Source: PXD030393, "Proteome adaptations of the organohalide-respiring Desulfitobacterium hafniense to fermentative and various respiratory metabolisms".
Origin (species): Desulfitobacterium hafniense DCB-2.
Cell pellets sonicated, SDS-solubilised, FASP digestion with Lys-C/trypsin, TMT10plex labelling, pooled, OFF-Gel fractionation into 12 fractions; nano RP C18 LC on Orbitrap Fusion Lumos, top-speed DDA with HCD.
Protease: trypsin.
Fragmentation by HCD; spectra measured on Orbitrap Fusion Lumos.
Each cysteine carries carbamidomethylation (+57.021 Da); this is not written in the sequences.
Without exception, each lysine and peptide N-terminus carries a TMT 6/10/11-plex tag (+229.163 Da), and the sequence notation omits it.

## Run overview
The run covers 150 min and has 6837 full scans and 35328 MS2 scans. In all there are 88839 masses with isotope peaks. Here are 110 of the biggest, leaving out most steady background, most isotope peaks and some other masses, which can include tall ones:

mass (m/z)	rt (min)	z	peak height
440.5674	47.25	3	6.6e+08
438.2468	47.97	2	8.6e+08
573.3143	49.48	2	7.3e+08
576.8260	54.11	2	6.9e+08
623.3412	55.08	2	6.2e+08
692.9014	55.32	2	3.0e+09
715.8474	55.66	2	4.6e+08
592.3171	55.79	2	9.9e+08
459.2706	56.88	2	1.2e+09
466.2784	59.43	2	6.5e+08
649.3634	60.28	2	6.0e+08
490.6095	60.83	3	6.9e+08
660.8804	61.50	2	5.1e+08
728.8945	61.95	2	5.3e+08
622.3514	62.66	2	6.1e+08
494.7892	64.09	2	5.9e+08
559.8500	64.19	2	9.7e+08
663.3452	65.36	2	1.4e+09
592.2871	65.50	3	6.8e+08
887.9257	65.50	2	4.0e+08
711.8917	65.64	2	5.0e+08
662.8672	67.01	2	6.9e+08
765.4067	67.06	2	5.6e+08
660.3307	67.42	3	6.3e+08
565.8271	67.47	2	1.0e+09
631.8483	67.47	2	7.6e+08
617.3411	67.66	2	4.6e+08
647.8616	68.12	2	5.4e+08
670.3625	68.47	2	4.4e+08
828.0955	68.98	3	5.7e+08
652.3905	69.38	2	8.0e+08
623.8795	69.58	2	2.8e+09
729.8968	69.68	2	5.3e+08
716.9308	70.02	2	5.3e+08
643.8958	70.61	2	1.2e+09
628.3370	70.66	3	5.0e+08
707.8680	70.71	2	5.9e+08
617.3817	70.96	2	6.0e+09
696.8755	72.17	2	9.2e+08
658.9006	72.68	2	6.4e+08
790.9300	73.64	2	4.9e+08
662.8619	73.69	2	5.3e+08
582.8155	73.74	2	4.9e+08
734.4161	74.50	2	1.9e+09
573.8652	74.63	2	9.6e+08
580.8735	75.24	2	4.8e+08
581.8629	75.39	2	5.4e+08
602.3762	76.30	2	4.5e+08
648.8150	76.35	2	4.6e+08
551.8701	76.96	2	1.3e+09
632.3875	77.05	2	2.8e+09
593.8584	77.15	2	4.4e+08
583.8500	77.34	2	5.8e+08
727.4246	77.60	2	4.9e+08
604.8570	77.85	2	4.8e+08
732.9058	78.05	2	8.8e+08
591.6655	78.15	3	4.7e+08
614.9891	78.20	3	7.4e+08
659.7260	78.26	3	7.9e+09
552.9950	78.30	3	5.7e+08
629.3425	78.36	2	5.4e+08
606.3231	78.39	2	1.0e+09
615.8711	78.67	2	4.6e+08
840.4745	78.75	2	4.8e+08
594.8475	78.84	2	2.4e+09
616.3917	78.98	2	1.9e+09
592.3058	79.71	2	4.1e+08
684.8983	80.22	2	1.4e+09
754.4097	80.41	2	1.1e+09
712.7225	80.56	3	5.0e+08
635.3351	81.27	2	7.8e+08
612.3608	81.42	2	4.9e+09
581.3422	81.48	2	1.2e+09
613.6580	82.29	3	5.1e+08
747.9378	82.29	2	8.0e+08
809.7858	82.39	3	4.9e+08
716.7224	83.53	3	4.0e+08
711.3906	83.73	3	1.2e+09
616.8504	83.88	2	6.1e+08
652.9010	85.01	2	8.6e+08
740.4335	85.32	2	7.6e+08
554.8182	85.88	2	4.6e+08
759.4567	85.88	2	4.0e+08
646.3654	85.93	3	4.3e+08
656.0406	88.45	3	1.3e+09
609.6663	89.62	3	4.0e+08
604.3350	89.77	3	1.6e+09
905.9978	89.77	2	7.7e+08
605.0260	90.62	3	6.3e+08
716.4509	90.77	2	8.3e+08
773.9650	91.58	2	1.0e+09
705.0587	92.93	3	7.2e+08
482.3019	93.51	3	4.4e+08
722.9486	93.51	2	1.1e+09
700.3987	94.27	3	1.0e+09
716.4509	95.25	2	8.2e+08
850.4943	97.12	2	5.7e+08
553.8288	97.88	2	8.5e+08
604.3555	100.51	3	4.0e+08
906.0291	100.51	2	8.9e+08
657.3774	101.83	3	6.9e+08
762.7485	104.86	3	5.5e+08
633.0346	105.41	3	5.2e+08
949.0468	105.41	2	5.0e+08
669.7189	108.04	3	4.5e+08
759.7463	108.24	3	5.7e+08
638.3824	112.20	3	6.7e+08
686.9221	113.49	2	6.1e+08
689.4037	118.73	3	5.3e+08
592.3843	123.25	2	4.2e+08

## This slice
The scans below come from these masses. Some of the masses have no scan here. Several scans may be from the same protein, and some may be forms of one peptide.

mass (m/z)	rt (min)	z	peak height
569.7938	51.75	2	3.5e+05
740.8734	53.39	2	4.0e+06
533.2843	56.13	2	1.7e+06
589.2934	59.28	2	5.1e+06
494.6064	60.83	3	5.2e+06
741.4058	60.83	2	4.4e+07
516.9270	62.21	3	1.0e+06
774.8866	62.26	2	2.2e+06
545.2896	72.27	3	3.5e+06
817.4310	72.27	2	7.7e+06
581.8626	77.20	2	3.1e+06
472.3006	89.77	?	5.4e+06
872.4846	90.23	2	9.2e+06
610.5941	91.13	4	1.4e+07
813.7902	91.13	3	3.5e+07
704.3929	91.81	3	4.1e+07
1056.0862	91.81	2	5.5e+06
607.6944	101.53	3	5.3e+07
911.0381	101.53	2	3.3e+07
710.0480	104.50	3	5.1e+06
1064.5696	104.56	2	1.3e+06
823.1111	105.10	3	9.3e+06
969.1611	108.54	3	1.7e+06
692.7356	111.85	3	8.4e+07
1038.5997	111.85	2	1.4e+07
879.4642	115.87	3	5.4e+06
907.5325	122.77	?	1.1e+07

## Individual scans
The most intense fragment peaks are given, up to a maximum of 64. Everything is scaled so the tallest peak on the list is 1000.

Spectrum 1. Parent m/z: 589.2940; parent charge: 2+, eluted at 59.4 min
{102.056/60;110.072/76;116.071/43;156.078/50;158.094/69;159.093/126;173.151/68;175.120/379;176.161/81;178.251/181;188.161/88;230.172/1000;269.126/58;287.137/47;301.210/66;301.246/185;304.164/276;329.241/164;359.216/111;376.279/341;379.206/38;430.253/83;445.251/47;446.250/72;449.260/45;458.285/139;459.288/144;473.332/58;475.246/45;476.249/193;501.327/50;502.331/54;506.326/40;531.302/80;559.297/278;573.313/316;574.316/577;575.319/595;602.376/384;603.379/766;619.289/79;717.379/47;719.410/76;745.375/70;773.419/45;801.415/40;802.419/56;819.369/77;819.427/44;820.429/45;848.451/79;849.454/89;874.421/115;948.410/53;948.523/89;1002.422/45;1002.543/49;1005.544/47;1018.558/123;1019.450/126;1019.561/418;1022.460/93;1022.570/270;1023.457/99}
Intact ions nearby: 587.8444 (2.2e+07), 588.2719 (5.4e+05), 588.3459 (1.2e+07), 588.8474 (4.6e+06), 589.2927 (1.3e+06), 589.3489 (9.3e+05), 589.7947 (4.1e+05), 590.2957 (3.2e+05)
Fragment annotation: 175.120 [y1 +R] | 304.164 [y2 +E] | 619.289 [y4 +WE] | 819.369 [y6 +AE] | 359.216 [b1 +E] | 430.253 [b2 +A] | 559.297 [b3 +E] | 745.375 [b4 +W] | 874.421 [b5 +E] | 158.094 [y1-NH3] | 287.137 [y2-NH3] | 531.302 [a3] | 717.379 [a4] | 102.056 [imm. E] | 159.093 [imm. W] | 230.172 [whole tag]
Peptide candidates:
#1 EAEWEER (confidence 99%)
Source protein: Arsenate reductase and related (Dhaf_2269, B8FST9)

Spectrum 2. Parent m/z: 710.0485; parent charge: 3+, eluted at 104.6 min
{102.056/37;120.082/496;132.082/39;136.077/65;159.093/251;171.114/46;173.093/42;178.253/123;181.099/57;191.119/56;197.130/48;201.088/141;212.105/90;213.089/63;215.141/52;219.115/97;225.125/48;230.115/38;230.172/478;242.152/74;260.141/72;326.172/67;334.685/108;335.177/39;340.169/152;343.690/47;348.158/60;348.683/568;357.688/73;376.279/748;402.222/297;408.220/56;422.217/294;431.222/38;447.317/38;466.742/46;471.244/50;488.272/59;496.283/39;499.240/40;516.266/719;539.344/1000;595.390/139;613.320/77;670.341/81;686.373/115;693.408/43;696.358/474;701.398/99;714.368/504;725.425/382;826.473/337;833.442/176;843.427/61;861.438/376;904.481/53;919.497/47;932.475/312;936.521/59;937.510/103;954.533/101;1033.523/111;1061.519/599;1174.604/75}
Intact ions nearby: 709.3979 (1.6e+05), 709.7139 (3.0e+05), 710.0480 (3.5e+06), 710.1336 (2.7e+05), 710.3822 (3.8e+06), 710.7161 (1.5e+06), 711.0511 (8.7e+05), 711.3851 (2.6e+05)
Fragment annotation: 376.279 [y1 +K] | 539.344 [y2 +Y] | 725.425 [y3 +W] | 826.473 [y4 +T] | 954.533 [y5 +Q] | 402.222 [b2 +GD] | 516.266 [b3 +N] | 613.320 [b4 +P] | 714.368 [b5 +T] | 861.438 [b6 +F] | 932.475 [b7 +A] | 1061.519 [b8 +E] | 1174.604 [b9 +L] | 936.521 [y5-H2O] | 937.510 [y5-NH3] | 499.240 [b3-NH3] | 696.358 [b5-H2O] | 843.427 [b6-H2O] | 488.272 [a3] | 686.373 [a5] | 833.442 [a6] | 904.481 [a7] | 1033.523 [a8] | 173.093 [AE-CO internal] | 191.119 [FA-CO internal] | 201.088 [AE internal] | 212.105 [NP internal] | 219.115 [FA internal] | 230.115 [QT internal] | 242.152 [LQ internal] | 348.158 [FAE internal] | 102.056 [imm. E] | 120.082 [imm. F] | 136.077 [imm. Y] | 159.093 [imm. W] | 230.172 [whole tag]
Peptide candidates:
#1 GDNPTFAELQTWYK (confidence 99%)
Source protein: Arsenate reductase and related (Dhaf_2269, B8FST9)

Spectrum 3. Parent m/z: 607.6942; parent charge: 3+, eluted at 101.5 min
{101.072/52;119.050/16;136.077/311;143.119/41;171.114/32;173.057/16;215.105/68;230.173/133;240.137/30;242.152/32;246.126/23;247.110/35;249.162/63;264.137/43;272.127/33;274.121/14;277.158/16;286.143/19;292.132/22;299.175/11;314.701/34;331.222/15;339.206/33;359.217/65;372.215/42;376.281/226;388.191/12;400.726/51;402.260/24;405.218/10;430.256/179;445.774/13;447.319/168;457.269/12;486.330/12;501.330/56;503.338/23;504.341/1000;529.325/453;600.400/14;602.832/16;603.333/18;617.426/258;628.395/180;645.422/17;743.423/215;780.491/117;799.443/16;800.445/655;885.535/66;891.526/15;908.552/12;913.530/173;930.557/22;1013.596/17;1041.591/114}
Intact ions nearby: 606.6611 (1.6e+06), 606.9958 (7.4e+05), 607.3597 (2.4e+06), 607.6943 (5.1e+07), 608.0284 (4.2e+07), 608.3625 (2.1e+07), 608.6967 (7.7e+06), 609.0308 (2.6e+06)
Fragment annotation: 376.281 [y1 +K] | 447.319 [y2 +A] | 504.341 [y3 +G] | 617.426 [y4 +L] | 780.491 [y5 +Y] | 908.552 [y6 +Q] | 359.217 [b1 +E] | 430.256 [b2 +A] | 529.325 [b3 +V] | 628.395 [b4 +V] | 743.423 [b5 +D] | 800.445 [b6 +G] | 913.530 [b7 +L] | 1041.591 [b8 +Q] | 486.330 [y3-H2O] | 600.400 [y4-NH3] | 891.526 [y6-NH3] | 331.222 [a1] | 402.260 [a2] | 501.330 [a3] | 885.535 [a7] | 1013.596 [a8] | 143.119 [AV-CO internal] | 171.114 [AV internal] | 173.057 [DG internal] | 215.105 [VD internal] | 242.152 [LQ internal] | 249.162 [YL-CO internal] | 264.137 [QY-CO internal] | 272.127 [VDG internal] | 277.158 [YL internal] | 286.143 [DGL internal] | 292.132 [QY internal] | 299.175 [GLQ internal] | 405.218 [LQY internal] | 101.072 [imm. Q] | 136.077 [imm. Y] | 230.173 [whole tag]
Peptide candidates:
#1 EAVVDGLQYLGAK (confidence 99%)
Source protein: Acetate kinase (ackA, B8FRT2)

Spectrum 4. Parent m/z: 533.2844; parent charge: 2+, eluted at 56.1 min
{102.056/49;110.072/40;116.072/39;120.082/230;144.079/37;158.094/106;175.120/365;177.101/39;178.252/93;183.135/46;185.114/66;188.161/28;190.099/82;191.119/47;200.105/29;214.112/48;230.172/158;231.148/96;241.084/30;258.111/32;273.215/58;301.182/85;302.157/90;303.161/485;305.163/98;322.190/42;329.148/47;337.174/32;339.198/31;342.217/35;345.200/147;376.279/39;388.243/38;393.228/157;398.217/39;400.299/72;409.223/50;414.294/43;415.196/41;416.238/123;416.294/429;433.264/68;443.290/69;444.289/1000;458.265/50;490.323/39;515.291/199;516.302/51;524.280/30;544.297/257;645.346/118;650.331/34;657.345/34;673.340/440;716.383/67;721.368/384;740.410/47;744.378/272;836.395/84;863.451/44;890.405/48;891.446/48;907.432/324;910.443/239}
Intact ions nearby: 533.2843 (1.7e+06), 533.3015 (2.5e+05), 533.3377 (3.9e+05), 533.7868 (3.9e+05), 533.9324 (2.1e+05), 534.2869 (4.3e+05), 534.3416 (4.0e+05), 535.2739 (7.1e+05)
Fragment annotation: 175.120 [y1 +R] | 322.190 [y2 +F] | 393.228 [y3 +A] | 650.331 [y5 +QE] | 721.368 [y6 +A] | 345.200 [b1 +D] | 416.238 [b2 +A] | 544.297 [b3 +Q] | 673.340 [b4 +E] | 744.378 [b5 +A] | 891.446 [b6 +F] | 158.094 [y1-NH3] | 305.163 [y2-NH3] | 388.243 [a2] | 516.302 [a3] | 645.346 [a4] | 716.383 [a5] | 863.451 [a6] | 524.280 [precursor-H2O++] | 329.148 [AQE internal] | 102.056 [imm. E] | 120.082 [imm. F] | 230.172 [whole tag]
Peptide candidates:
#1 DAQEAFR (confidence 99%)
Source protein: short-chain-enoyl-CoA hydratase (Dhaf_2856, B8FXG0)

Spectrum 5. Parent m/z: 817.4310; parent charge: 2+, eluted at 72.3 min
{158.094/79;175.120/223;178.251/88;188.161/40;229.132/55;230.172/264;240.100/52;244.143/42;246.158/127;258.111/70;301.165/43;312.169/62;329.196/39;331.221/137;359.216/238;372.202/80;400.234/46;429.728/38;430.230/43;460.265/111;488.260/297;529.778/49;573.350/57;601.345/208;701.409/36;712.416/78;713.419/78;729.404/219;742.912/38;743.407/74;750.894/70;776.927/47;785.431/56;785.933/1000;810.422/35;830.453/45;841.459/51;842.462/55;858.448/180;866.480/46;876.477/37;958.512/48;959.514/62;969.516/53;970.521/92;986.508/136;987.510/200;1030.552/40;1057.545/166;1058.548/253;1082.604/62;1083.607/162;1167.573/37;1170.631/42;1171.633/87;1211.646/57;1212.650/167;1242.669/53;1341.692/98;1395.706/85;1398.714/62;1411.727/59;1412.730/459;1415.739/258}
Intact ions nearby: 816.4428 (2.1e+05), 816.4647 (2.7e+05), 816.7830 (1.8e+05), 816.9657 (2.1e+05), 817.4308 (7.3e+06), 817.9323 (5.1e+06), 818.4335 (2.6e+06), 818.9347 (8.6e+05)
Fragment annotation: 175.120 [y1 +R] | 246.158 [y2 +A] | 359.216 [b1 +E] | 488.260 [b2 +E] | 601.345 [b3 +L] | 729.404 [b4 +Q] | 858.448 [b5 +E] | 986.508 [b6 +Q] | 1057.545 [b7 +A] | 1170.631 [b8 +L] | 158.094 [y1-NH3] | 229.132 [y2-NH3] | 329.196 [y3-CH4SO] | 400.234 [y4-CH4SO] | 712.416 [y7-CH4SO] | 841.459 [y8-CH4SO] | 969.516 [y9-CH4SO] | 1082.604 [y10-CH4SO] | 1211.646 [y11-CH4SO] | 331.221 [a1] | 460.265 [a2] | 573.350 [a3] | 701.409 [a4] | 830.453 [a5] | 958.512 [a6] | 785.431 [precursor-CH4SO++] | 230.172 [whole tag]
Peptide candidates:
#1 EELQEQALAM(ox)AR (confidence 99%)
Source protein: short-chain-enoyl-CoA hydratase (Dhaf_2856, B8FXG0)

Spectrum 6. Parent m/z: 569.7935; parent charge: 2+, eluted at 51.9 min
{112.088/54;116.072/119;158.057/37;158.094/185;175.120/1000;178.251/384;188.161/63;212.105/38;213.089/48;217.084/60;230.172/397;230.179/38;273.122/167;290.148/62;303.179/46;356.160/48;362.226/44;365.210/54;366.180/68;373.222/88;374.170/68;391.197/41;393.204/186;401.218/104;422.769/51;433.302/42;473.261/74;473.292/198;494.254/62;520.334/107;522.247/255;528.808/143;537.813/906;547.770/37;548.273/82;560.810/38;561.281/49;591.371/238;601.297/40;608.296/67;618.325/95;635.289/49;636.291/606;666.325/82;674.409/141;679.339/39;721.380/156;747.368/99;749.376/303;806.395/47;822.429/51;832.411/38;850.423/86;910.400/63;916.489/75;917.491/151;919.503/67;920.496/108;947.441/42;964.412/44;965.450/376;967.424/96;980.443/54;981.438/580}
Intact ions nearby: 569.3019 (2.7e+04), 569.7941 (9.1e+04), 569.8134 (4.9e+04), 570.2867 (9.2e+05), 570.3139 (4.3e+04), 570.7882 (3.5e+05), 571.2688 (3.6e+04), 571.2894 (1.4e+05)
Fragment annotation: no ion series assigned
Peptide candidates: unknown

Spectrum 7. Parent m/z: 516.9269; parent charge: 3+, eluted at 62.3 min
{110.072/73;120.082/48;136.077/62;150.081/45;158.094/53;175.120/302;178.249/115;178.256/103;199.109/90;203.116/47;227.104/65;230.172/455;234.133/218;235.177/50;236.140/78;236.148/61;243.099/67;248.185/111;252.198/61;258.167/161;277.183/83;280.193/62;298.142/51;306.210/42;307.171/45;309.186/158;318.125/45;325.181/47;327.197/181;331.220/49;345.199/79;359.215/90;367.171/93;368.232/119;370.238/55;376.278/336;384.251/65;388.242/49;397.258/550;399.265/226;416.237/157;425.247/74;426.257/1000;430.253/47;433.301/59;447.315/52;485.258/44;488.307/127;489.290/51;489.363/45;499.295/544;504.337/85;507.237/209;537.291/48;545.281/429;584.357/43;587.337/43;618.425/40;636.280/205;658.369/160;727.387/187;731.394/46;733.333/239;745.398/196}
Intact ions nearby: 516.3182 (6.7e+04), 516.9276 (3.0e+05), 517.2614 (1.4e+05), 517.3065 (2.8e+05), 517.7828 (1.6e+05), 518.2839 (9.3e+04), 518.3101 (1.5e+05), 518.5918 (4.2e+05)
Fragment annotation: 175.120 [y1 +R] | 507.237 [y4 +ATC] | 636.280 [y5 +E] | 733.333 [y6 +P] | 367.171 [y6++] | 359.215 [b1 +E] | 430.253 [b2 +A] | 545.281 [b3 +D] | 658.369 [b4 +I] | 745.398 [b5 +S] | 158.094 [y1-NH3] | 318.125 [y2-NH3] | 727.387 [b5-H2O] | 331.220 [a1] | 298.142 [APE internal] | 230.172 [whole tag]
Peptide candidates:
#1 EADISAPEATCR (confidence 99%)
Source protein: Acetate kinase (ackA, B8FRT2)

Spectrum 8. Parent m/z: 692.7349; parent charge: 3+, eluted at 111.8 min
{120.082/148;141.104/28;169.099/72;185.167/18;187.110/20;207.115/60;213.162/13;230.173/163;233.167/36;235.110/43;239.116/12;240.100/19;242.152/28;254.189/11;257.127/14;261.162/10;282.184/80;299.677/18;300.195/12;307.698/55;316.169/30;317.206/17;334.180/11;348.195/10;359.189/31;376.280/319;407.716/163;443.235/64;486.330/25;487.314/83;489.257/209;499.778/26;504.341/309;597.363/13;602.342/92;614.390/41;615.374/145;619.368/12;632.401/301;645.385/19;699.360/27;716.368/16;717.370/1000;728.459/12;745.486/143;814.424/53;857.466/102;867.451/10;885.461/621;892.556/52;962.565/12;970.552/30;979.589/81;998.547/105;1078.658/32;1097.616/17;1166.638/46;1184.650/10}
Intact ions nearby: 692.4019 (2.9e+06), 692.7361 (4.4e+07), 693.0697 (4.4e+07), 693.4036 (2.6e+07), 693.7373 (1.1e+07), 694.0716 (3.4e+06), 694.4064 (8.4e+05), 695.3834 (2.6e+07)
Fragment annotation: 376.280 [y1 +K] | 504.341 [y2 +Q] | 632.401 [y3 +Q] | 745.486 [y4 +I] | 892.556 [y5 +F] | 979.589 [y6 +S] | 1078.658 [y7 +V] | 317.206 [b1 +S] | 489.257 [b3 +GD] | 602.342 [b4 +L] | 717.370 [b5 +D] | 814.424 [b6 +P] | 885.461 [b7 +A] | 998.547 [b8 +I] | 1097.616 [b9 +V] | 1184.650 [b10 +S] | 486.330 [y2-H2O] | 487.314 [y2-NH3] | 614.390 [y3-H2O] | 615.374 [y3-NH3] | 728.459 [y4-NH3] | 962.565 [y6-NH3] | 699.360 [b5-H2O] | 867.451 [b7-H2O] | 1166.638 [b10-H2O] | 857.466 [a7] | 970.552 [a8] | 141.104 [PA-CO internal] | 169.099 [PA internal] | 185.167 [IV-CO internal] | 187.110 [VS internal] | 207.115 [SF-CO internal] | 213.162 [IV internal] | 233.167 [FI-CO internal] | 235.110 [SF internal] | 242.152 [IQ internal] | 257.127 [QQ internal] | 261.162 [FI internal] | 282.184 [PAI internal] | 300.195 [IVS internal] | 316.169 [VSF-H2O internal] | 334.180 [VSF internal] | 348.195 [SFI internal] | 120.082 [imm. F] | 230.173 [whole tag]
Peptide candidates:
#1 SGDLDPAIVSFIQQK (confidence 99%)
Source protein: Acetate kinase (ackA, B8FRT2)

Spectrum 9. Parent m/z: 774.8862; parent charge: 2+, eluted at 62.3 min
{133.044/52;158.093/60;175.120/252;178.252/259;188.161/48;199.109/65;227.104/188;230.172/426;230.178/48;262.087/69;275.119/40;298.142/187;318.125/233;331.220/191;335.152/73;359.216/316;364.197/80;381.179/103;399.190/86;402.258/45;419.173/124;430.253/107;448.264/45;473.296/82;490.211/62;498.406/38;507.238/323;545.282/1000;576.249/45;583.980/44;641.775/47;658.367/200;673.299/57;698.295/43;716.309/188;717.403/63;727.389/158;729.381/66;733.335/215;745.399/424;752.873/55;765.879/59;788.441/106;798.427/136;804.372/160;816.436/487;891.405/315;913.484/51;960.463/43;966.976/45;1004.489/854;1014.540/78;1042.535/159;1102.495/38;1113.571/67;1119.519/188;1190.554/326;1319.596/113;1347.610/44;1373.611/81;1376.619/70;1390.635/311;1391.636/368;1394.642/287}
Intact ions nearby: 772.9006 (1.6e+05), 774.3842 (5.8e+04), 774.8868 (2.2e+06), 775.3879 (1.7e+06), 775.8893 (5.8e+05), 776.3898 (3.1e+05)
The same neutral mass as scan 7, at another charge and at about the same time. The peaks in common include that scan's b1, b2, b3, b4, b5, y1, y4 and y6.
Fragment annotation: 175.120 [y1 +R] | 335.152 [y2 +C] | 507.238 [y4 +AT] | 733.335 [y6 +PE] | 804.372 [y7 +A] | 891.405 [y8 +S] | 1004.489 [y9 +I] | 1119.519 [y10 +D] | 1190.554 [y11 +A] | 359.216 [b1 +E] | 430.253 [b2 +A] | 545.282 [b3 +D] | 658.367 [b4 +I] | 745.399 [b5 +S] | 816.436 [b6 +A] | 913.484 [b7 +P] | 1042.535 [b8 +E] | 1113.571 [b9 +A] | 158.093 [y1-NH3] | 318.125 [y2-NH3] | 419.173 [y3-NH3] | 490.211 [y4-NH3] | 716.309 [y6-NH3] | 1102.495 [y10-NH3] | 727.389 [b5-H2O] | 798.427 [b6-H2O] | 331.220 [a1] | 402.258 [a2] | 717.403 [a5] | 788.441 [a6] | 1014.540 [a8] | 765.879 [precursor-H2O++] | 199.109 [PE-CO internal] | 227.104 [PE internal] | 262.087 [TC internal] | 298.142 [APE internal] | 399.190 [PEAT internal] | 133.044 [imm. C(cam)] | 230.172 [whole tag]
Peptide candidates:
#1 EADISAPEATCR (confidence 99%)
Source protein: Acetate kinase (ackA, B8FRT2)

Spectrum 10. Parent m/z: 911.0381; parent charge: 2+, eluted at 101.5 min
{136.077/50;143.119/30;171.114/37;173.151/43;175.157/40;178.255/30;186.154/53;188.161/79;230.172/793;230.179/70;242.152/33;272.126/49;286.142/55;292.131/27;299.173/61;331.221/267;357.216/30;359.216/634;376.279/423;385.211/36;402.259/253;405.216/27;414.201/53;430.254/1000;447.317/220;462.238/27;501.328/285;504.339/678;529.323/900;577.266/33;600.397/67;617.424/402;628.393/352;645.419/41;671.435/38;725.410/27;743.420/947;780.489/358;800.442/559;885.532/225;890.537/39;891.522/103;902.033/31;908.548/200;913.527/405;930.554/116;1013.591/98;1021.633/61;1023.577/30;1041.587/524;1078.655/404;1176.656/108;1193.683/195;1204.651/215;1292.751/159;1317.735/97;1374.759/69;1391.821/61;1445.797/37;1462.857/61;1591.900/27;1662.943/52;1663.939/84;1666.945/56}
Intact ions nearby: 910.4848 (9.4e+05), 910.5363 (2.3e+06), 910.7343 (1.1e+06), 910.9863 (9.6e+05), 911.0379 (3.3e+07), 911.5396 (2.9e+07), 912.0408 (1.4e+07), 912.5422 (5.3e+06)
The same neutral mass as scan 3, in a different charge state and at about the same time. Recurring here: that scan's b7, b8, y1, y2, y3, y4, y5 and y6.
Fragment annotation: 376.279 [y1 +K] | 447.317 [y2 +A] | 504.339 [y3 +G] | 617.424 [y4 +L] | 780.489 [y5 +Y] | 908.548 [y6 +Q] | 1021.633 [y7 +L] | 1078.655 [y8 +G] | 1193.683 [y9 +D] | 1292.751 [y10 +V] | 1391.821 [y11 +V] | 1462.857 [y12 +A] | 359.216 [b1 +E] | 430.254 [b2 +A] | 529.323 [b3 +V] | 628.393 [b4 +V] | 743.420 [b5 +D] | 800.442 [b6 +G] | 913.527 [b7 +L] | 1041.587 [b8 +Q] | 1204.651 [b9 +Y] | 1317.735 [b10 +L] | 1374.759 [b11 +G] | 1445.797 [b12 +A] | 600.397 [y4-NH3] | 891.522 [y6-NH3] | 1176.656 [y9-NH3] | 725.410 [b5-H2O] | 1023.577 [b8-H2O] | 331.221 [a1] | 402.259 [a2] | 501.328 [a3] | 885.532 [a7] | 1013.591 [a8] | 902.033 [precursor-H2O++] | 143.119 [AV-CO internal] | 171.114 [AV internal] | 242.152 [LQ internal] | 272.126 [VDG internal] | 286.142 [DGL internal] | 292.131 [QY internal] | 299.173 [GLQ internal] | 385.211 [AVVD internal] | 405.216 [LQY internal] | 414.201 [DGLQ internal] | 462.238 [GLQY internal] | 136.077 [imm. Y] | 230.172 [whole tag]
Peptide candidates:
#1 EAVVDGLQYLGAK (confidence 99%)
Source protein: Acetate kinase (ackA, B8FRT2)

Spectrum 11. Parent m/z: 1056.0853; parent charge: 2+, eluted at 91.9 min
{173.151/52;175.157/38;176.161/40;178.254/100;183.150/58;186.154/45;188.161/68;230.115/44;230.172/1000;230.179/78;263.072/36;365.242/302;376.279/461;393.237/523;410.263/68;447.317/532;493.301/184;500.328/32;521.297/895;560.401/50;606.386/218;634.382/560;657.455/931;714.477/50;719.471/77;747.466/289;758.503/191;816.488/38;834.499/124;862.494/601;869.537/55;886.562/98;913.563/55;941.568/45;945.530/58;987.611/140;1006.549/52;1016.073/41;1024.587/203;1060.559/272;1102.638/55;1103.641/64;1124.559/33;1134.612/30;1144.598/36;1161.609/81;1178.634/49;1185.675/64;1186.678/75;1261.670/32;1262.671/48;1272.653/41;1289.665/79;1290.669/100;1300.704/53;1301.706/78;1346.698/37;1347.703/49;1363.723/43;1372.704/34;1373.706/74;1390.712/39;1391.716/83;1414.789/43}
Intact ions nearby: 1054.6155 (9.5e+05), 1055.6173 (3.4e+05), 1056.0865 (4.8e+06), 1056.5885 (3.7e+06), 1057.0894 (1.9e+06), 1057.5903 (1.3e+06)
Fragment annotation: 376.279 [y1 +K] | 447.317 [y2 +A] | 560.401 [y3 +I] | 657.455 [y4 +P] | 758.503 [y5 +T] | 886.562 [y6 +Q] | 987.611 [y7 +T] | 1102.638 [y8 +D] | 393.237 [b1 +Y] | 521.297 [b2 +Q] | 634.382 [b3 +L] | 747.466 [b4 +L] | 862.494 [b5 +D] | 1124.559 [b7 +M(ox)D] | 869.537 [y6-NH3] | 1185.675 [y9-CH4SO] | 1300.704 [y10-CH4SO] | 1346.698 [y10-H2O] | 945.530 [b6-CH4SO] | 1060.559 [b7-CH4SO] | 1161.609 [b8-CH4SO] | 1289.665 [b9-CH4SO] | 1390.712 [b10-CH4SO] | 365.242 [a1] | 493.301 [a2] | 606.386 [a3] | 719.471 [a4] | 834.499 [a5] | 230.115 [TQ internal] | 263.072 [DM(ox) internal] | 230.172 [whole tag] | 1103.641 [y8 M+1] | 1186.678 [y9-CH4SO M+1] | 1290.669 [b9-CH4SO M+1] | 1301.706 [y10-CH4SO M+1] | 1347.703 [y10-H2O M+1]
Peptide candidates:
#1 YQLLDM(ox)DTQTPIAK (confidence 99%)
Source protein: Acetate kinase (ackA, B8FRT2)

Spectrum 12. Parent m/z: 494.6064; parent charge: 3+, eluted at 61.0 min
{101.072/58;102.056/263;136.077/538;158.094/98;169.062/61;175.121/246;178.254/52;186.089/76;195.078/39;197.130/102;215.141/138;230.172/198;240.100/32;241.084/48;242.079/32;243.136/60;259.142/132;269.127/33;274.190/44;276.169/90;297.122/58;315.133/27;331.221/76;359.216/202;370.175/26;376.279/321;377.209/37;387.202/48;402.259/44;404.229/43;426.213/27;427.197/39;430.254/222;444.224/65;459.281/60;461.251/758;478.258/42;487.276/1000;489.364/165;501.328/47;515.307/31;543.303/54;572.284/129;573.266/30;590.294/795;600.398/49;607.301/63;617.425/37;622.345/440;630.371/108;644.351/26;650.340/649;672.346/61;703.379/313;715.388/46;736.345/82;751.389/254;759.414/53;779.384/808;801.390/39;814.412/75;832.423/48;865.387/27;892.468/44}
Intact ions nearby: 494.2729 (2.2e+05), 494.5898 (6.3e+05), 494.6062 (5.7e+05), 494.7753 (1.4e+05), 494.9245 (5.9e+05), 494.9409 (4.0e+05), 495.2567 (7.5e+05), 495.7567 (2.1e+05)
Fragment annotation: 376.279 [y1 +K] | 489.364 [y2 +L] | 617.425 [y3 +Q] | 377.209 [b1 +M(ox)] | 478.258 [b2 +T] | 607.301 [b3 +E] | 736.345 [b4 +E] | 865.387 [b5 +E] | 600.398 [y3-NH3] | 543.303 [b3-CH4SO] | 672.346 [b4-CH4SO] | 801.390 [b5-CH4SO] | 101.072 [imm. Q] | 102.056 [imm. E] | 230.172 [whole tag]
Peptide candidates:
#1 M(ox)TEEEQLK (confidence 90%)
Source protein: Arsenate reductase and related (Dhaf_2269, B8FST9)

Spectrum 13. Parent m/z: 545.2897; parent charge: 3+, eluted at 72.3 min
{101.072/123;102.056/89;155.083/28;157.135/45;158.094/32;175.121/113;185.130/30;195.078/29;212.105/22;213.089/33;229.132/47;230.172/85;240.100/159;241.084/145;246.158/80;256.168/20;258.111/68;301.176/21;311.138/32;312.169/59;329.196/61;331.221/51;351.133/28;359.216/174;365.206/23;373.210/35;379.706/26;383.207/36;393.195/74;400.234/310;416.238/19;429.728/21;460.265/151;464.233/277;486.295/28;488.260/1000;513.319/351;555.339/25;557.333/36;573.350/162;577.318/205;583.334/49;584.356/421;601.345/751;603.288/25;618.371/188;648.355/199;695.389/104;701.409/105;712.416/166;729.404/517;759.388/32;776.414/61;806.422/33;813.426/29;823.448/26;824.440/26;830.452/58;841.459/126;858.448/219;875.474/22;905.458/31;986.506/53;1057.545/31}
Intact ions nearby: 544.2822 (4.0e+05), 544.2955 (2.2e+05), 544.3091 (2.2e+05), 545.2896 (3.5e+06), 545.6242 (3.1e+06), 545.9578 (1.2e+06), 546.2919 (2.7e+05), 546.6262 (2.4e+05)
The same neutral mass as scan 5, in a different charge state and at about the same time. Recurring here: scan 5's b2, b3, b4, b5, b6, b7, y1 and y2.
Fragment annotation: 175.121 [y1 +R] | 246.158 [y2 +A] | 393.195 [y3 +M(ox)] | 464.233 [y4 +A] | 577.318 [y5 +L] | 648.355 [y6 +A] | 776.414 [y7 +Q] | 905.458 [y8 +E] | 359.216 [b1 +E] | 488.260 [b2 +E] | 601.345 [b3 +L] | 729.404 [b4 +Q] | 858.448 [b5 +E] | 986.506 [b6 +Q] | 1057.545 [b7 +A] | 158.094 [y1-NH3] | 229.132 [y2-NH3] | 329.196 [y3-CH4SO] | 400.234 [y4-CH4SO] | 513.319 [y5-CH4SO] | 584.356 [y6-CH4SO] | 712.416 [y7-CH4SO] | 759.388 [y7-NH3] | 841.459 [y8-CH4SO] | 583.334 [b3-H2O] | 331.221 [a1] | 460.265 [a2] | 573.350 [a3] | 701.409 [a4] | 830.452 [a5] | 157.135 [AL-CO internal] | 185.130 [AL internal] | 240.100 [QE-H2O internal] | 256.168 [ALA internal] | 258.111 [QE internal] | 101.072 [imm. Q] | 102.056 [imm. E] | 230.172 [whole tag]
Peptide candidates:
#1 EELQEQALAM(ox)AR (confidence 99%)
Source protein: short-chain-enoyl-CoA hydratase (Dhaf_2856, B8FXG0)

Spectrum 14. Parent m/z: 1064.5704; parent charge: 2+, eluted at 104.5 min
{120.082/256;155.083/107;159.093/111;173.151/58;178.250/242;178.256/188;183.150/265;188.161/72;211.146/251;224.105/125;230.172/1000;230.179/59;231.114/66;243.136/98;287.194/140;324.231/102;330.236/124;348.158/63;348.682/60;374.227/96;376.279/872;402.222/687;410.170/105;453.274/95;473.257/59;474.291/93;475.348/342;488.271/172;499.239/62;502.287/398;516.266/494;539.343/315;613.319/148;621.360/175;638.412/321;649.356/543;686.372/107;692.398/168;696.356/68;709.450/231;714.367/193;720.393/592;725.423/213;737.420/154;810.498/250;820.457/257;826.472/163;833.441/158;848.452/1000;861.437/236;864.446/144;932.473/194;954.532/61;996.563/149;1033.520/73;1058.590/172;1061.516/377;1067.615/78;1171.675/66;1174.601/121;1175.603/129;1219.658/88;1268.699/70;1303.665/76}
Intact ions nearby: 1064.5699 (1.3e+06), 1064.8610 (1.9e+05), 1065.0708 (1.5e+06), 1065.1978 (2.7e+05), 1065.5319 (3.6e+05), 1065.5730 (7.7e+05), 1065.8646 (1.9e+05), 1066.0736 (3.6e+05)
The same neutral mass as scan 2, in a different charge state and at about the same time. Shared peaks include that scan's b7, b8, b9, y1, y2, y3, y4 and y5.
Fragment annotation: 376.279 [y1 +K] | 539.343 [y2 +Y] | 725.423 [y3 +W] | 826.472 [y4 +T] | 954.532 [y5 +Q] | 1067.615 [y6 +L] | 287.194 [b1 +G] | 402.222 [b2 +D] | 516.266 [b3 +N] | 613.319 [b4 +P] | 714.367 [b5 +T] | 861.437 [b6 +F] | 932.473 [b7 +A] | 1061.516 [b8 +E] | 1174.601 [b9 +L] | 499.239 [b3-NH3] | 696.356 [b5-H2O] | 374.227 [a2] | 488.271 [a3] | 686.372 [a5] | 833.441 [a6] | 1033.520 [a8] | 348.158 [FAE internal] | 120.082 [imm. F] | 159.093 [imm. W] | 230.172 [whole tag] | 1175.603 [b9 M+1]
Peptide candidates:
#1 GDNPTFAELQTWYK (confidence 99%)
Source protein: Arsenate reductase and related (Dhaf_2269, B8FST9)

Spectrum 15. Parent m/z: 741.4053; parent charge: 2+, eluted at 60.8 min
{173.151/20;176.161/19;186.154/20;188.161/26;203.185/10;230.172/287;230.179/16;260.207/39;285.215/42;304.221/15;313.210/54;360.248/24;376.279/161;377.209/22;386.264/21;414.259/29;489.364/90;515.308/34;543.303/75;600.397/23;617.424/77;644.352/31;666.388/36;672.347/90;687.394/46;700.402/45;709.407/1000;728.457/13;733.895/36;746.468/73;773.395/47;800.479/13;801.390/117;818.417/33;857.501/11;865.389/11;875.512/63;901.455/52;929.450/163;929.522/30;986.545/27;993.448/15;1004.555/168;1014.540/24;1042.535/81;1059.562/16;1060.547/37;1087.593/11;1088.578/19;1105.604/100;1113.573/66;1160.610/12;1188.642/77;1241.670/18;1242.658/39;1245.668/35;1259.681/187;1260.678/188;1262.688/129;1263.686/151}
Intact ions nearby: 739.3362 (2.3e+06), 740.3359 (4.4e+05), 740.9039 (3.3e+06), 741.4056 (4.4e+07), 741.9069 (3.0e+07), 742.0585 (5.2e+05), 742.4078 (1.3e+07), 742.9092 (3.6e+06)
Same neutral mass as scan 12, at another charge and at about the same time. Shared peaks include that scan's b1, b5, y1, y2 and y3.
Fragment annotation: 376.279 [y1 +K] | 489.364 [y2 +L] | 617.424 [y3 +Q] | 746.468 [y4 +E] | 875.512 [y5 +E] | 1004.555 [y6 +E] | 1105.604 [y7 +T] | 377.209 [b1 +M(ox)] | 865.389 [b5] | 993.448 [b6 +Q] | 600.397 [y3-NH3] | 728.457 [y4-H2O] | 857.501 [y5-H2O] | 986.545 [y6-H2O] | 1087.593 [y7-H2O] | 1088.578 [y7-NH3] | 414.259 [b2-CH4SO] | 543.303 [b3-CH4SO] | 672.347 [b4-CH4SO] | 801.390 [b5-CH4SO] | 929.450 [b6-CH4SO] | 1042.535 [b7-CH4SO] | 709.407 [precursor-CH4SO++] | 230.172 [whole tag]
Peptide candidates:
#1 M(ox)TEEEQLK (confidence 99%)
Source protein: Arsenate reductase and related (Dhaf_2269, B8FST9)

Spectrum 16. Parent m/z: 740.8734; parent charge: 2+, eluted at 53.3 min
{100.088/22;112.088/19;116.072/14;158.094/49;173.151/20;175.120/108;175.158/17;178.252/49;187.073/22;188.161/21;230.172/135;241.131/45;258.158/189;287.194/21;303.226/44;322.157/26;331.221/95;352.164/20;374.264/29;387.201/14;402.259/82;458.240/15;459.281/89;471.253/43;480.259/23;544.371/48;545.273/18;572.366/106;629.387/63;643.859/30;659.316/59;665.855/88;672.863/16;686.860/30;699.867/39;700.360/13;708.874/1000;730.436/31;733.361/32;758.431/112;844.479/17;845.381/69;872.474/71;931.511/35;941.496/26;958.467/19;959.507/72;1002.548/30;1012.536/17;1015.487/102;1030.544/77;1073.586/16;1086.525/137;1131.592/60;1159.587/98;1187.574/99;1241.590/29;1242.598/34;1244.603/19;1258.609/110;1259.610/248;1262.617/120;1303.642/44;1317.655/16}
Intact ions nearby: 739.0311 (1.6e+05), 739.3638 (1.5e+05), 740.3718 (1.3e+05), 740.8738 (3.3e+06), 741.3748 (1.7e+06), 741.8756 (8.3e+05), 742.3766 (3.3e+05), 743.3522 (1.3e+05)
Fragment annotation: 175.120 [y1 +R] | 322.157 [y2 +M(ox)] | 331.221 [b1 +T] | 402.259 [b2 +A] | 459.281 [b3 +G] | 572.366 [b4 +L] | 629.387 [b5 +G] | 758.431 [b6 +E] | 872.474 [b7 +N] | 959.507 [b8 +S] | 1030.544 [b9 +A] | 1159.587 [b10 +E] | 158.094 [y1-NH3] | 258.158 [y2-CH4SO] | 387.201 [y3-CH4SO] | 458.240 [y4-CH4SO] | 545.273 [y5-CH4SO] | 659.316 [y6-CH4SO] | 845.381 [y8-CH4SO] | 958.467 [y9-CH4SO] | 1015.487 [y10-CH4SO] | 1086.525 [y11-CH4SO] | 941.496 [b8-H2O] | 1012.536 [b9-H2O] | 303.226 [a1] | 374.264 [a2] | 544.371 [a4] | 730.436 [a6] | 844.479 [a7] | 931.511 [a8] | 1002.548 [a9] | 1131.592 [a10] | 708.874 [precursor-CH4SO++] | 112.088 [imm. R-NH3] | 230.172 [whole tag]
Peptide candidates:
#1 TAGLGENSAEM(ox)R (confidence 99%)
Source protein: Acetate kinase (ackA, B8FRT2)

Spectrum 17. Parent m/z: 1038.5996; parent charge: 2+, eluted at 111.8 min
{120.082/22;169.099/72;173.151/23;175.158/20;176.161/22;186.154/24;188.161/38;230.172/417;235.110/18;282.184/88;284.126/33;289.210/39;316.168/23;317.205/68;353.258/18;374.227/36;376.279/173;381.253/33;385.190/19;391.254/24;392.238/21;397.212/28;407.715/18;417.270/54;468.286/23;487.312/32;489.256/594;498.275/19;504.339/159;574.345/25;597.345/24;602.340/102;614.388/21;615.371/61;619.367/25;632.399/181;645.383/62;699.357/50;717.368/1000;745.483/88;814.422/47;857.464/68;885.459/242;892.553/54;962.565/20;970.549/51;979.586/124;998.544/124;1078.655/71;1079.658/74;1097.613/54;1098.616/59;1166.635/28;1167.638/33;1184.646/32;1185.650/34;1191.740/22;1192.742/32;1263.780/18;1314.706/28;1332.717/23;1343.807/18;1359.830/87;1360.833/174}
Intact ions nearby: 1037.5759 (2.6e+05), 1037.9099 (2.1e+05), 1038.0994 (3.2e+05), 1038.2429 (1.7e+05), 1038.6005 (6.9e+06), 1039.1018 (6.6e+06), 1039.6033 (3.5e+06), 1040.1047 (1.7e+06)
The same neutral mass as scan 8, in a different charge state and at about the same time. Recurring here: scan 8's b10, y1, y2, y3, y4, y5, y6 and y7.
Fragment annotation: 376.279 [y1 +K] | 504.339 [y2 +Q] | 632.399 [y3 +Q] | 745.483 [y4 +I] | 892.553 [y5 +F] | 979.586 [y6 +S] | 1078.655 [y7 +V] | 1191.740 [y8 +I] | 1359.830 [y10 +PA] | 317.205 [b1 +S] | 374.227 [b2 +G] | 489.256 [b3 +D] | 602.340 [b4 +L] | 717.368 [b5 +D] | 814.422 [b6 +P] | 885.459 [b7 +A] | 998.544 [b8 +I] | 1097.613 [b9 +V] | 1184.646 [b10 +S] | 487.312 [y2-NH3] | 614.388 [y3-H2O] | 615.371 [y3-NH3] | 962.565 [y6-NH3] | 699.357 [b5-H2O] | 1166.635 [b10-H2O] | 289.210 [a1] | 574.345 [a4] | 857.464 [a7] | 970.549 [a8] | 169.099 [PA internal] | 235.110 [SF internal] | 282.184 [PAI internal] | 284.126 [DPA internal] | 381.253 [PAIV internal] | 397.212 [LDPA internal] | 468.286 [PAIVS internal] | 120.082 [imm. F] | 230.172 [whole tag] | 1079.658 [y7 M+1] | 1098.616 [b9 M+1] | 1167.638 [b10-H2O M+1] | 1185.650 [b10 M+1]
Peptide candidates:
#1 SGDLDPAIVSFIQQK (confidence 99%)
Source protein: Acetate kinase (ackA, B8FRT2)

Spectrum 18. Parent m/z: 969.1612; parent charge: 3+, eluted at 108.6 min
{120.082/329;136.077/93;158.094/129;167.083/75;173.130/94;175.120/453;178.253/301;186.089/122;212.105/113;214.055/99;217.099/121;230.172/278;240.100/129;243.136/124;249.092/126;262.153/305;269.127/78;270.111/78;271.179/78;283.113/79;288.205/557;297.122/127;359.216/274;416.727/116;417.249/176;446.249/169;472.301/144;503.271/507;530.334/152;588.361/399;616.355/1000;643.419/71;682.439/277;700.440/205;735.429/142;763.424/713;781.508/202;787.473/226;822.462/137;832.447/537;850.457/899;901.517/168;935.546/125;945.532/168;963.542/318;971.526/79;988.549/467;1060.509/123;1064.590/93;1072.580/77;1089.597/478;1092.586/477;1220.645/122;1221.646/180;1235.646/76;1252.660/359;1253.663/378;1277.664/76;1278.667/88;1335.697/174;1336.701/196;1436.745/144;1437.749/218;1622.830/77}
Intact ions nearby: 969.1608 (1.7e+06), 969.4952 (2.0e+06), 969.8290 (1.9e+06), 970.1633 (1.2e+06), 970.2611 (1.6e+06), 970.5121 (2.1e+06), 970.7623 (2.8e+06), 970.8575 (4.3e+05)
Fragment annotation: 175.120 [y1 +R] | 288.205 [y2 +L] | 417.249 [y3 +E] | 530.334 [y4 +L] | 643.419 [y5 +L] | 700.440 [y6 +G] | 787.473 [y7 +S] | 901.517 [y8 +N] | 988.549 [y9 +S] | 1089.597 [y10 +T] | 1252.660 [y11 +Y] | 359.216 [b1 +E] | 446.249 [b2 +S] | 503.271 [b3 +G] | 616.355 [b4 +I] | 763.424 [b5 +F] | 850.457 [b6 +S] | 963.542 [b7 +L] | 1092.586 [b8 +E] | 1220.645 [b9 +Q] | 1277.664 [b10 +G] | 158.094 [y1-NH3] | 271.179 [y2-NH3] | 971.526 [y9-NH3] | 1072.580 [y10-NH3] | 1235.646 [y11-NH3] | 1335.697 [y12-CH4SO] | 1436.745 [y13-CH4SO] | 832.447 [b6-H2O] | 945.532 [b7-H2O] | 588.361 [a4] | 735.429 [a5] | 822.462 [a6] | 935.546 [a7] | 1064.590 [a8] | 186.089 [QG internal] | 243.136 [LE internal] | 249.092 [TM(ox) internal] | 120.082 [imm. F] | 136.077 [imm. Y] | 230.172 [whole tag] | 1221.646 [b9 M+1] | 1253.663 [y11 M+1] | 1278.667 [b10 M+1] | 1336.701 [y12-CH4SO M+1] | 1437.749 [y13-CH4SO M+1]
Peptide candidates:
#1 ESGIFSLEQGQTM(ox)YTSNSGLLELR (confidence 99%)
Source protein: Aminotransferase (Dhaf_2403, B8FTJ7)

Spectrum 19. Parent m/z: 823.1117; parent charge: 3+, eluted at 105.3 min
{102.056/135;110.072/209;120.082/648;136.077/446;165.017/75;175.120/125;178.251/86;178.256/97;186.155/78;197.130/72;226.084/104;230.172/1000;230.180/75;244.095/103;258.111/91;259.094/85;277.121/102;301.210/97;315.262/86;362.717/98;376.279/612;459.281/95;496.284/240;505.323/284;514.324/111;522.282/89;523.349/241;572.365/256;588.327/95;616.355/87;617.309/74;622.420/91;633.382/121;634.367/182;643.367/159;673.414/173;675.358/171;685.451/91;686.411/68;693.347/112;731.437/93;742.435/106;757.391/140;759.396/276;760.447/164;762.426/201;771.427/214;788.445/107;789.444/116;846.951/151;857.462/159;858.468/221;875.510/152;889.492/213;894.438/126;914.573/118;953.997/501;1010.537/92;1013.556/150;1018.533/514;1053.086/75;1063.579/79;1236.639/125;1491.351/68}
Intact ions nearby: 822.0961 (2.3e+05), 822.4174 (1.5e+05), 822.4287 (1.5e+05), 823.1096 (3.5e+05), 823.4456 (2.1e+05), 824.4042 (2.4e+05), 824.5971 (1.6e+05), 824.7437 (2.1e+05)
Fragment annotation: 376.279 [y1 +K] | 505.323 [y2 +E] | 634.367 [y3 +E] | 762.426 [y4 +Q] | 875.510 [y5 +L] | 301.210 [b1 +A] | 459.281 [b3 +TG] | 572.365 [b4 +L] | 673.414 [b5 +T] | 760.447 [b6 +S] | 889.492 [b7 +E] | 1018.533 [b8 +E] | 1236.639 [b10 +FA] | 616.355 [y3-H2O] | 742.435 [b6-H2O] | 102.056 [imm. E] | 120.082 [imm. F] | 230.172 [whole tag]
Peptide candidates:
#1 ATGLTSEEFANELLQEEK (confidence 99%)
Source protein: Aminotransferase (Dhaf_2403, B8FTJ7)

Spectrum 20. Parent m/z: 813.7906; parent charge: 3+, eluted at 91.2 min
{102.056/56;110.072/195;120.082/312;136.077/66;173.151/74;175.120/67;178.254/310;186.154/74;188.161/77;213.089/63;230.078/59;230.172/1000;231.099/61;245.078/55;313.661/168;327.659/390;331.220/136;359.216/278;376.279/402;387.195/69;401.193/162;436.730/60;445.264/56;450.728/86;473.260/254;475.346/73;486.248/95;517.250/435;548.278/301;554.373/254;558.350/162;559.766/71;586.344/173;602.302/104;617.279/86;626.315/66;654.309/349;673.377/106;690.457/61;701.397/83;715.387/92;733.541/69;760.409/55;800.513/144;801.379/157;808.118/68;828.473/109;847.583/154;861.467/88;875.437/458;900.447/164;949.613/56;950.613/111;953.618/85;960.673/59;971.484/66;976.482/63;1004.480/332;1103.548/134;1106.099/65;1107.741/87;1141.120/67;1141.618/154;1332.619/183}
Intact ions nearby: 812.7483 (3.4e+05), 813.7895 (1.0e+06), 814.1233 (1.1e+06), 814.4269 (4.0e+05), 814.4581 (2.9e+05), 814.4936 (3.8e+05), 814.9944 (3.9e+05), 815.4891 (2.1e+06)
Fragment annotation: 376.279 [y1 +K] | 733.541 [y2 +K] | 847.583 [y3 +N] | 960.673 [y4 +L] | 1107.741 [y5 +F] | 554.373 [y5++] | 359.216 [b1 +E] | 473.260 [b2 +N] | 586.344 [b3 +L] | 673.377 [b4 +S] | 760.409 [b5 +S] | 875.437 [b6 +D] | 1004.480 [b7 +E] | 1103.548 [b8 +V] | 1332.619 [b10 +ND] | 331.220 [a1] | 445.264 [a2] | 558.350 [a3] | 976.482 [a7] | 808.118 [precursor-NH3+++] | 102.056 [imm. E] | 120.082 [imm. F] | 230.172 [whole tag]
Peptide candidates:
#1 ENLSSDEVNDFLNKK (confidence 99%)
Source protein: Acetate kinase (ackA, B8FRT2)

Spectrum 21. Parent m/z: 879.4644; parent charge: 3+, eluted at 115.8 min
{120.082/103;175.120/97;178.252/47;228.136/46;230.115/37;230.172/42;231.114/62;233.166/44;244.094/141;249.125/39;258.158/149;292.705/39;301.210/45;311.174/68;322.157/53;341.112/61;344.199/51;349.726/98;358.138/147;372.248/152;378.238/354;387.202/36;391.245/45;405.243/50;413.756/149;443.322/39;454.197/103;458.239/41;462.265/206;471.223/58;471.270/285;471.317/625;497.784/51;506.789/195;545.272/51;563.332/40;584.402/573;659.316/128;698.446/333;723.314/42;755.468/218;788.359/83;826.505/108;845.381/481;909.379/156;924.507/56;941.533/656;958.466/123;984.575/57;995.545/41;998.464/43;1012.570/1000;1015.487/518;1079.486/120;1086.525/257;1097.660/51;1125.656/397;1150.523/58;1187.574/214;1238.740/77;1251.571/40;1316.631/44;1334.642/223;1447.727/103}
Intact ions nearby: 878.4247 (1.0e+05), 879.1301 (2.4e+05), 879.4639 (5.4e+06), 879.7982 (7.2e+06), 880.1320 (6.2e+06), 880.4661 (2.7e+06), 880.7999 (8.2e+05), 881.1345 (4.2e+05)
Fragment annotation: 175.120 [y1 +R] | 322.157 [y2 +M(ox)] | 723.314 [y6] | 909.379 [y8 +GE] | 1079.486 [y10 +GL] | 1150.523 [y11 +A] | 1251.571 [y12 +T] | 301.210 [b1 +A] | 372.248 [b2 +A] | 471.317 [b3 +V] | 584.402 [b4 +L] | 698.446 [b5 +N] | 755.468 [b6 +G] | 826.505 [b7 +A] | 941.533 [b8 +D] | 1012.570 [b9 +A] | 1125.656 [b10 +I] | 1238.740 [b11 +I] | 258.158 [y2-CH4SO] | 387.202 [y3-CH4SO] | 458.239 [y4-CH4SO] | 545.272 [y5-CH4SO] | 659.316 [y6-CH4SO] | 788.359 [y7-CH4SO] | 845.381 [y8-CH4SO] | 958.466 [y9-CH4SO] | 1015.487 [y10-CH4SO] | 1086.525 [y11-CH4SO] | 1187.574 [y12-CH4SO] | 1334.642 [y13-CH4SO] | 1447.727 [y14-CH4SO] | 924.507 [b8-NH3] | 995.545 [b9-NH3] | 443.322 [a3] | 984.575 [a9] | 1097.660 [a10] | 228.136 [LN internal] | 230.115 [TAG internal] | 231.114 [FT-H2O internal] | 244.094 [EN internal] | 249.125 [FT internal] | 358.138 [NGAD internal] | 120.082 [imm. F] | 230.172 [whole tag]
Peptide candidates:
#1 AAVLNGADAIIFTAGLGENSAEM(ox)R (confidence 99%)
Source protein: Acetate kinase (ackA, B8FRT2)

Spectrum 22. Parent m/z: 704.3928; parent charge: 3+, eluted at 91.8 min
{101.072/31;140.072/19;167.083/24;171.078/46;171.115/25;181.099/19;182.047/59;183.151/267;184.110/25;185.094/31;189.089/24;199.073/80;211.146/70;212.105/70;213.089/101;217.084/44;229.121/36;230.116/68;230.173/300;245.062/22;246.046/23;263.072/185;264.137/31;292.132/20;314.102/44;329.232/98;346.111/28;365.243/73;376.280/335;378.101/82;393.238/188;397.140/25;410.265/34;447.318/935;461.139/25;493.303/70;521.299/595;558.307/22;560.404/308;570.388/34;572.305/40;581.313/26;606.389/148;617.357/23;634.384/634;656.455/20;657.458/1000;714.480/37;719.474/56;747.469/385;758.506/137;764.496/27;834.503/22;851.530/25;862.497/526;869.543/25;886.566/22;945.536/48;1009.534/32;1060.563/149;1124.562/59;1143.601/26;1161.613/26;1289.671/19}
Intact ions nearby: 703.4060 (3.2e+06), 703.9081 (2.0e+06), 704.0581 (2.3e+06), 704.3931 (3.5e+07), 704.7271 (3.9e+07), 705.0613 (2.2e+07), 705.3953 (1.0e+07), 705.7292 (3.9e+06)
Same neutral mass as scan 11, at another charge and at about the same time. Recurring here: that scan's b5, b7, y1, y2, y3, y4, y5 and y6.
Fragment annotation: 376.280 [y1 +K] | 447.318 [y2 +A] | 560.404 [y3 +I] | 657.458 [y4 +P] | 329.232 [y4++] | 758.506 [y5 +T] | 886.566 [y6 +Q] | 393.238 [b1 +Y] | 521.299 [b2 +Q] | 634.384 [b3 +L] | 747.469 [b4 +L] | 862.497 [b5 +D] | 1009.534 [b6 +M(ox)] | 1124.562 [b7 +D] | 869.543 [y6-NH3] | 617.357 [b3-NH3] | 945.536 [b6-CH4SO] | 1060.563 [b7-CH4SO] | 1161.613 [b8-CH4SO] | 1289.671 [b9-CH4SO] | 365.243 [a1] | 493.303 [a2] | 606.389 [a3] | 719.474 [a4] | 834.503 [a5] | 183.151 [PI-CO internal] | 189.089 [DT-CO internal] | 199.073 [DT-H2O internal] | 211.146 [PI internal] | 212.105 [TQ-H2O internal] | 217.084 [DT internal] | 229.121 [LD internal] | 230.116 [TQ internal] | 263.072 [DM(ox) internal] | 378.101 [DM(ox)D internal] | 101.072 [imm. Q] | 230.173 [whole tag]
Peptide candidates:
#1 YQLLDM(ox)DTQTPIAK (confidence 99%)
Source protein: Acetate kinase (ackA, B8FRT2)

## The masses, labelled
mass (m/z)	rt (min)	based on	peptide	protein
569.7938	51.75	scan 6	unknown	-
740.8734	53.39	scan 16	TAGLGENSAEM(ox)R	ackA
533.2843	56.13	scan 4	DAQEAFR	short-chain-enoyl-CoA hydratase (B8FXG0)
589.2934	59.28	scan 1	EAEWEER	Arsenate reductase and related (B8FST9)
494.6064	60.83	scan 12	M(ox)TEEEQLK	Arsenate reductase and related (B8FST9)
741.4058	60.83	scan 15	M(ox)TEEEQLK	Arsenate reductase and related (B8FST9)
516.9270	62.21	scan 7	EADISAPEATCR	ackA
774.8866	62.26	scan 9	EADISAPEATCR	ackA
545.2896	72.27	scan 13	EELQEQALAM(ox)AR	short-chain-enoyl-CoA hydratase (B8FXG0)
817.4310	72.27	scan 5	EELQEQALAM(ox)AR	short-chain-enoyl-CoA hydratase (B8FXG0)
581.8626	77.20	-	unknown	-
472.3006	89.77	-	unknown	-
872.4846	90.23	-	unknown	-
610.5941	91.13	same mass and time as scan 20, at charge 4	ENLSSDEVNDFLNKK	ackA
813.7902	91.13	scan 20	ENLSSDEVNDFLNKK	ackA
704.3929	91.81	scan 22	YQLLDM(ox)DTQTPIAK	ackA
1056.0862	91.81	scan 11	YQLLDM(ox)DTQTPIAK	ackA
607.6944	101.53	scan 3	EAVVDGLQYLGAK	ackA
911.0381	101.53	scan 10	EAVVDGLQYLGAK	ackA
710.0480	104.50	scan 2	GDNPTFAELQTWYK	Arsenate reductase and related (B8FST9)
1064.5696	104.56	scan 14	GDNPTFAELQTWYK	Arsenate reductase and related (B8FST9)
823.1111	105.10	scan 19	ATGLTSEEFANELLQEEK	Aminotransferase (B8FTJ7)
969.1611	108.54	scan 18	ESGIFSLEQGQTM(ox)YTSNSGLLELR	Aminotransferase (B8FTJ7)
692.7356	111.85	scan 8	SGDLDPAIVSFIQQK	ackA
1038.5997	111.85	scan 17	SGDLDPAIVSFIQQK	ackA
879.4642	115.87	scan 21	AAVLNGADAIIFTAGLGENSAEM(ox)R	ackA
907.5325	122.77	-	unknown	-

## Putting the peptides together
- Scans 1, 2, 12, 14 and 15: 3 peptides of Arsenate reductase and related (Dhaf_2269, B8FST9). These scans cover residues 33-46, 75-82 and 108-114 of its 118 residues.
- Scans 3, 7, 8, 9, 10, 11, 16, 17, 20, 21 and 22: 7 peptides of Acetate kinase (ackA, B8FRT2). These scans cover residues 15-28, 242-271, 317-353 and 365-376 of its 399 residues.
- Scans 4, 5 and 13: 2 peptides of short-chain-enoyl-CoA hydratase (Dhaf_2856, B8FXG0). These scans cover residues 169-175 and 186-197 of its 260 residues.
- Scans 18 and 19: 2 peptides of Aminotransferase (Dhaf_2403, B8FTJ7). These scans cover residues 48-71 and 326-343 of its 387 residues.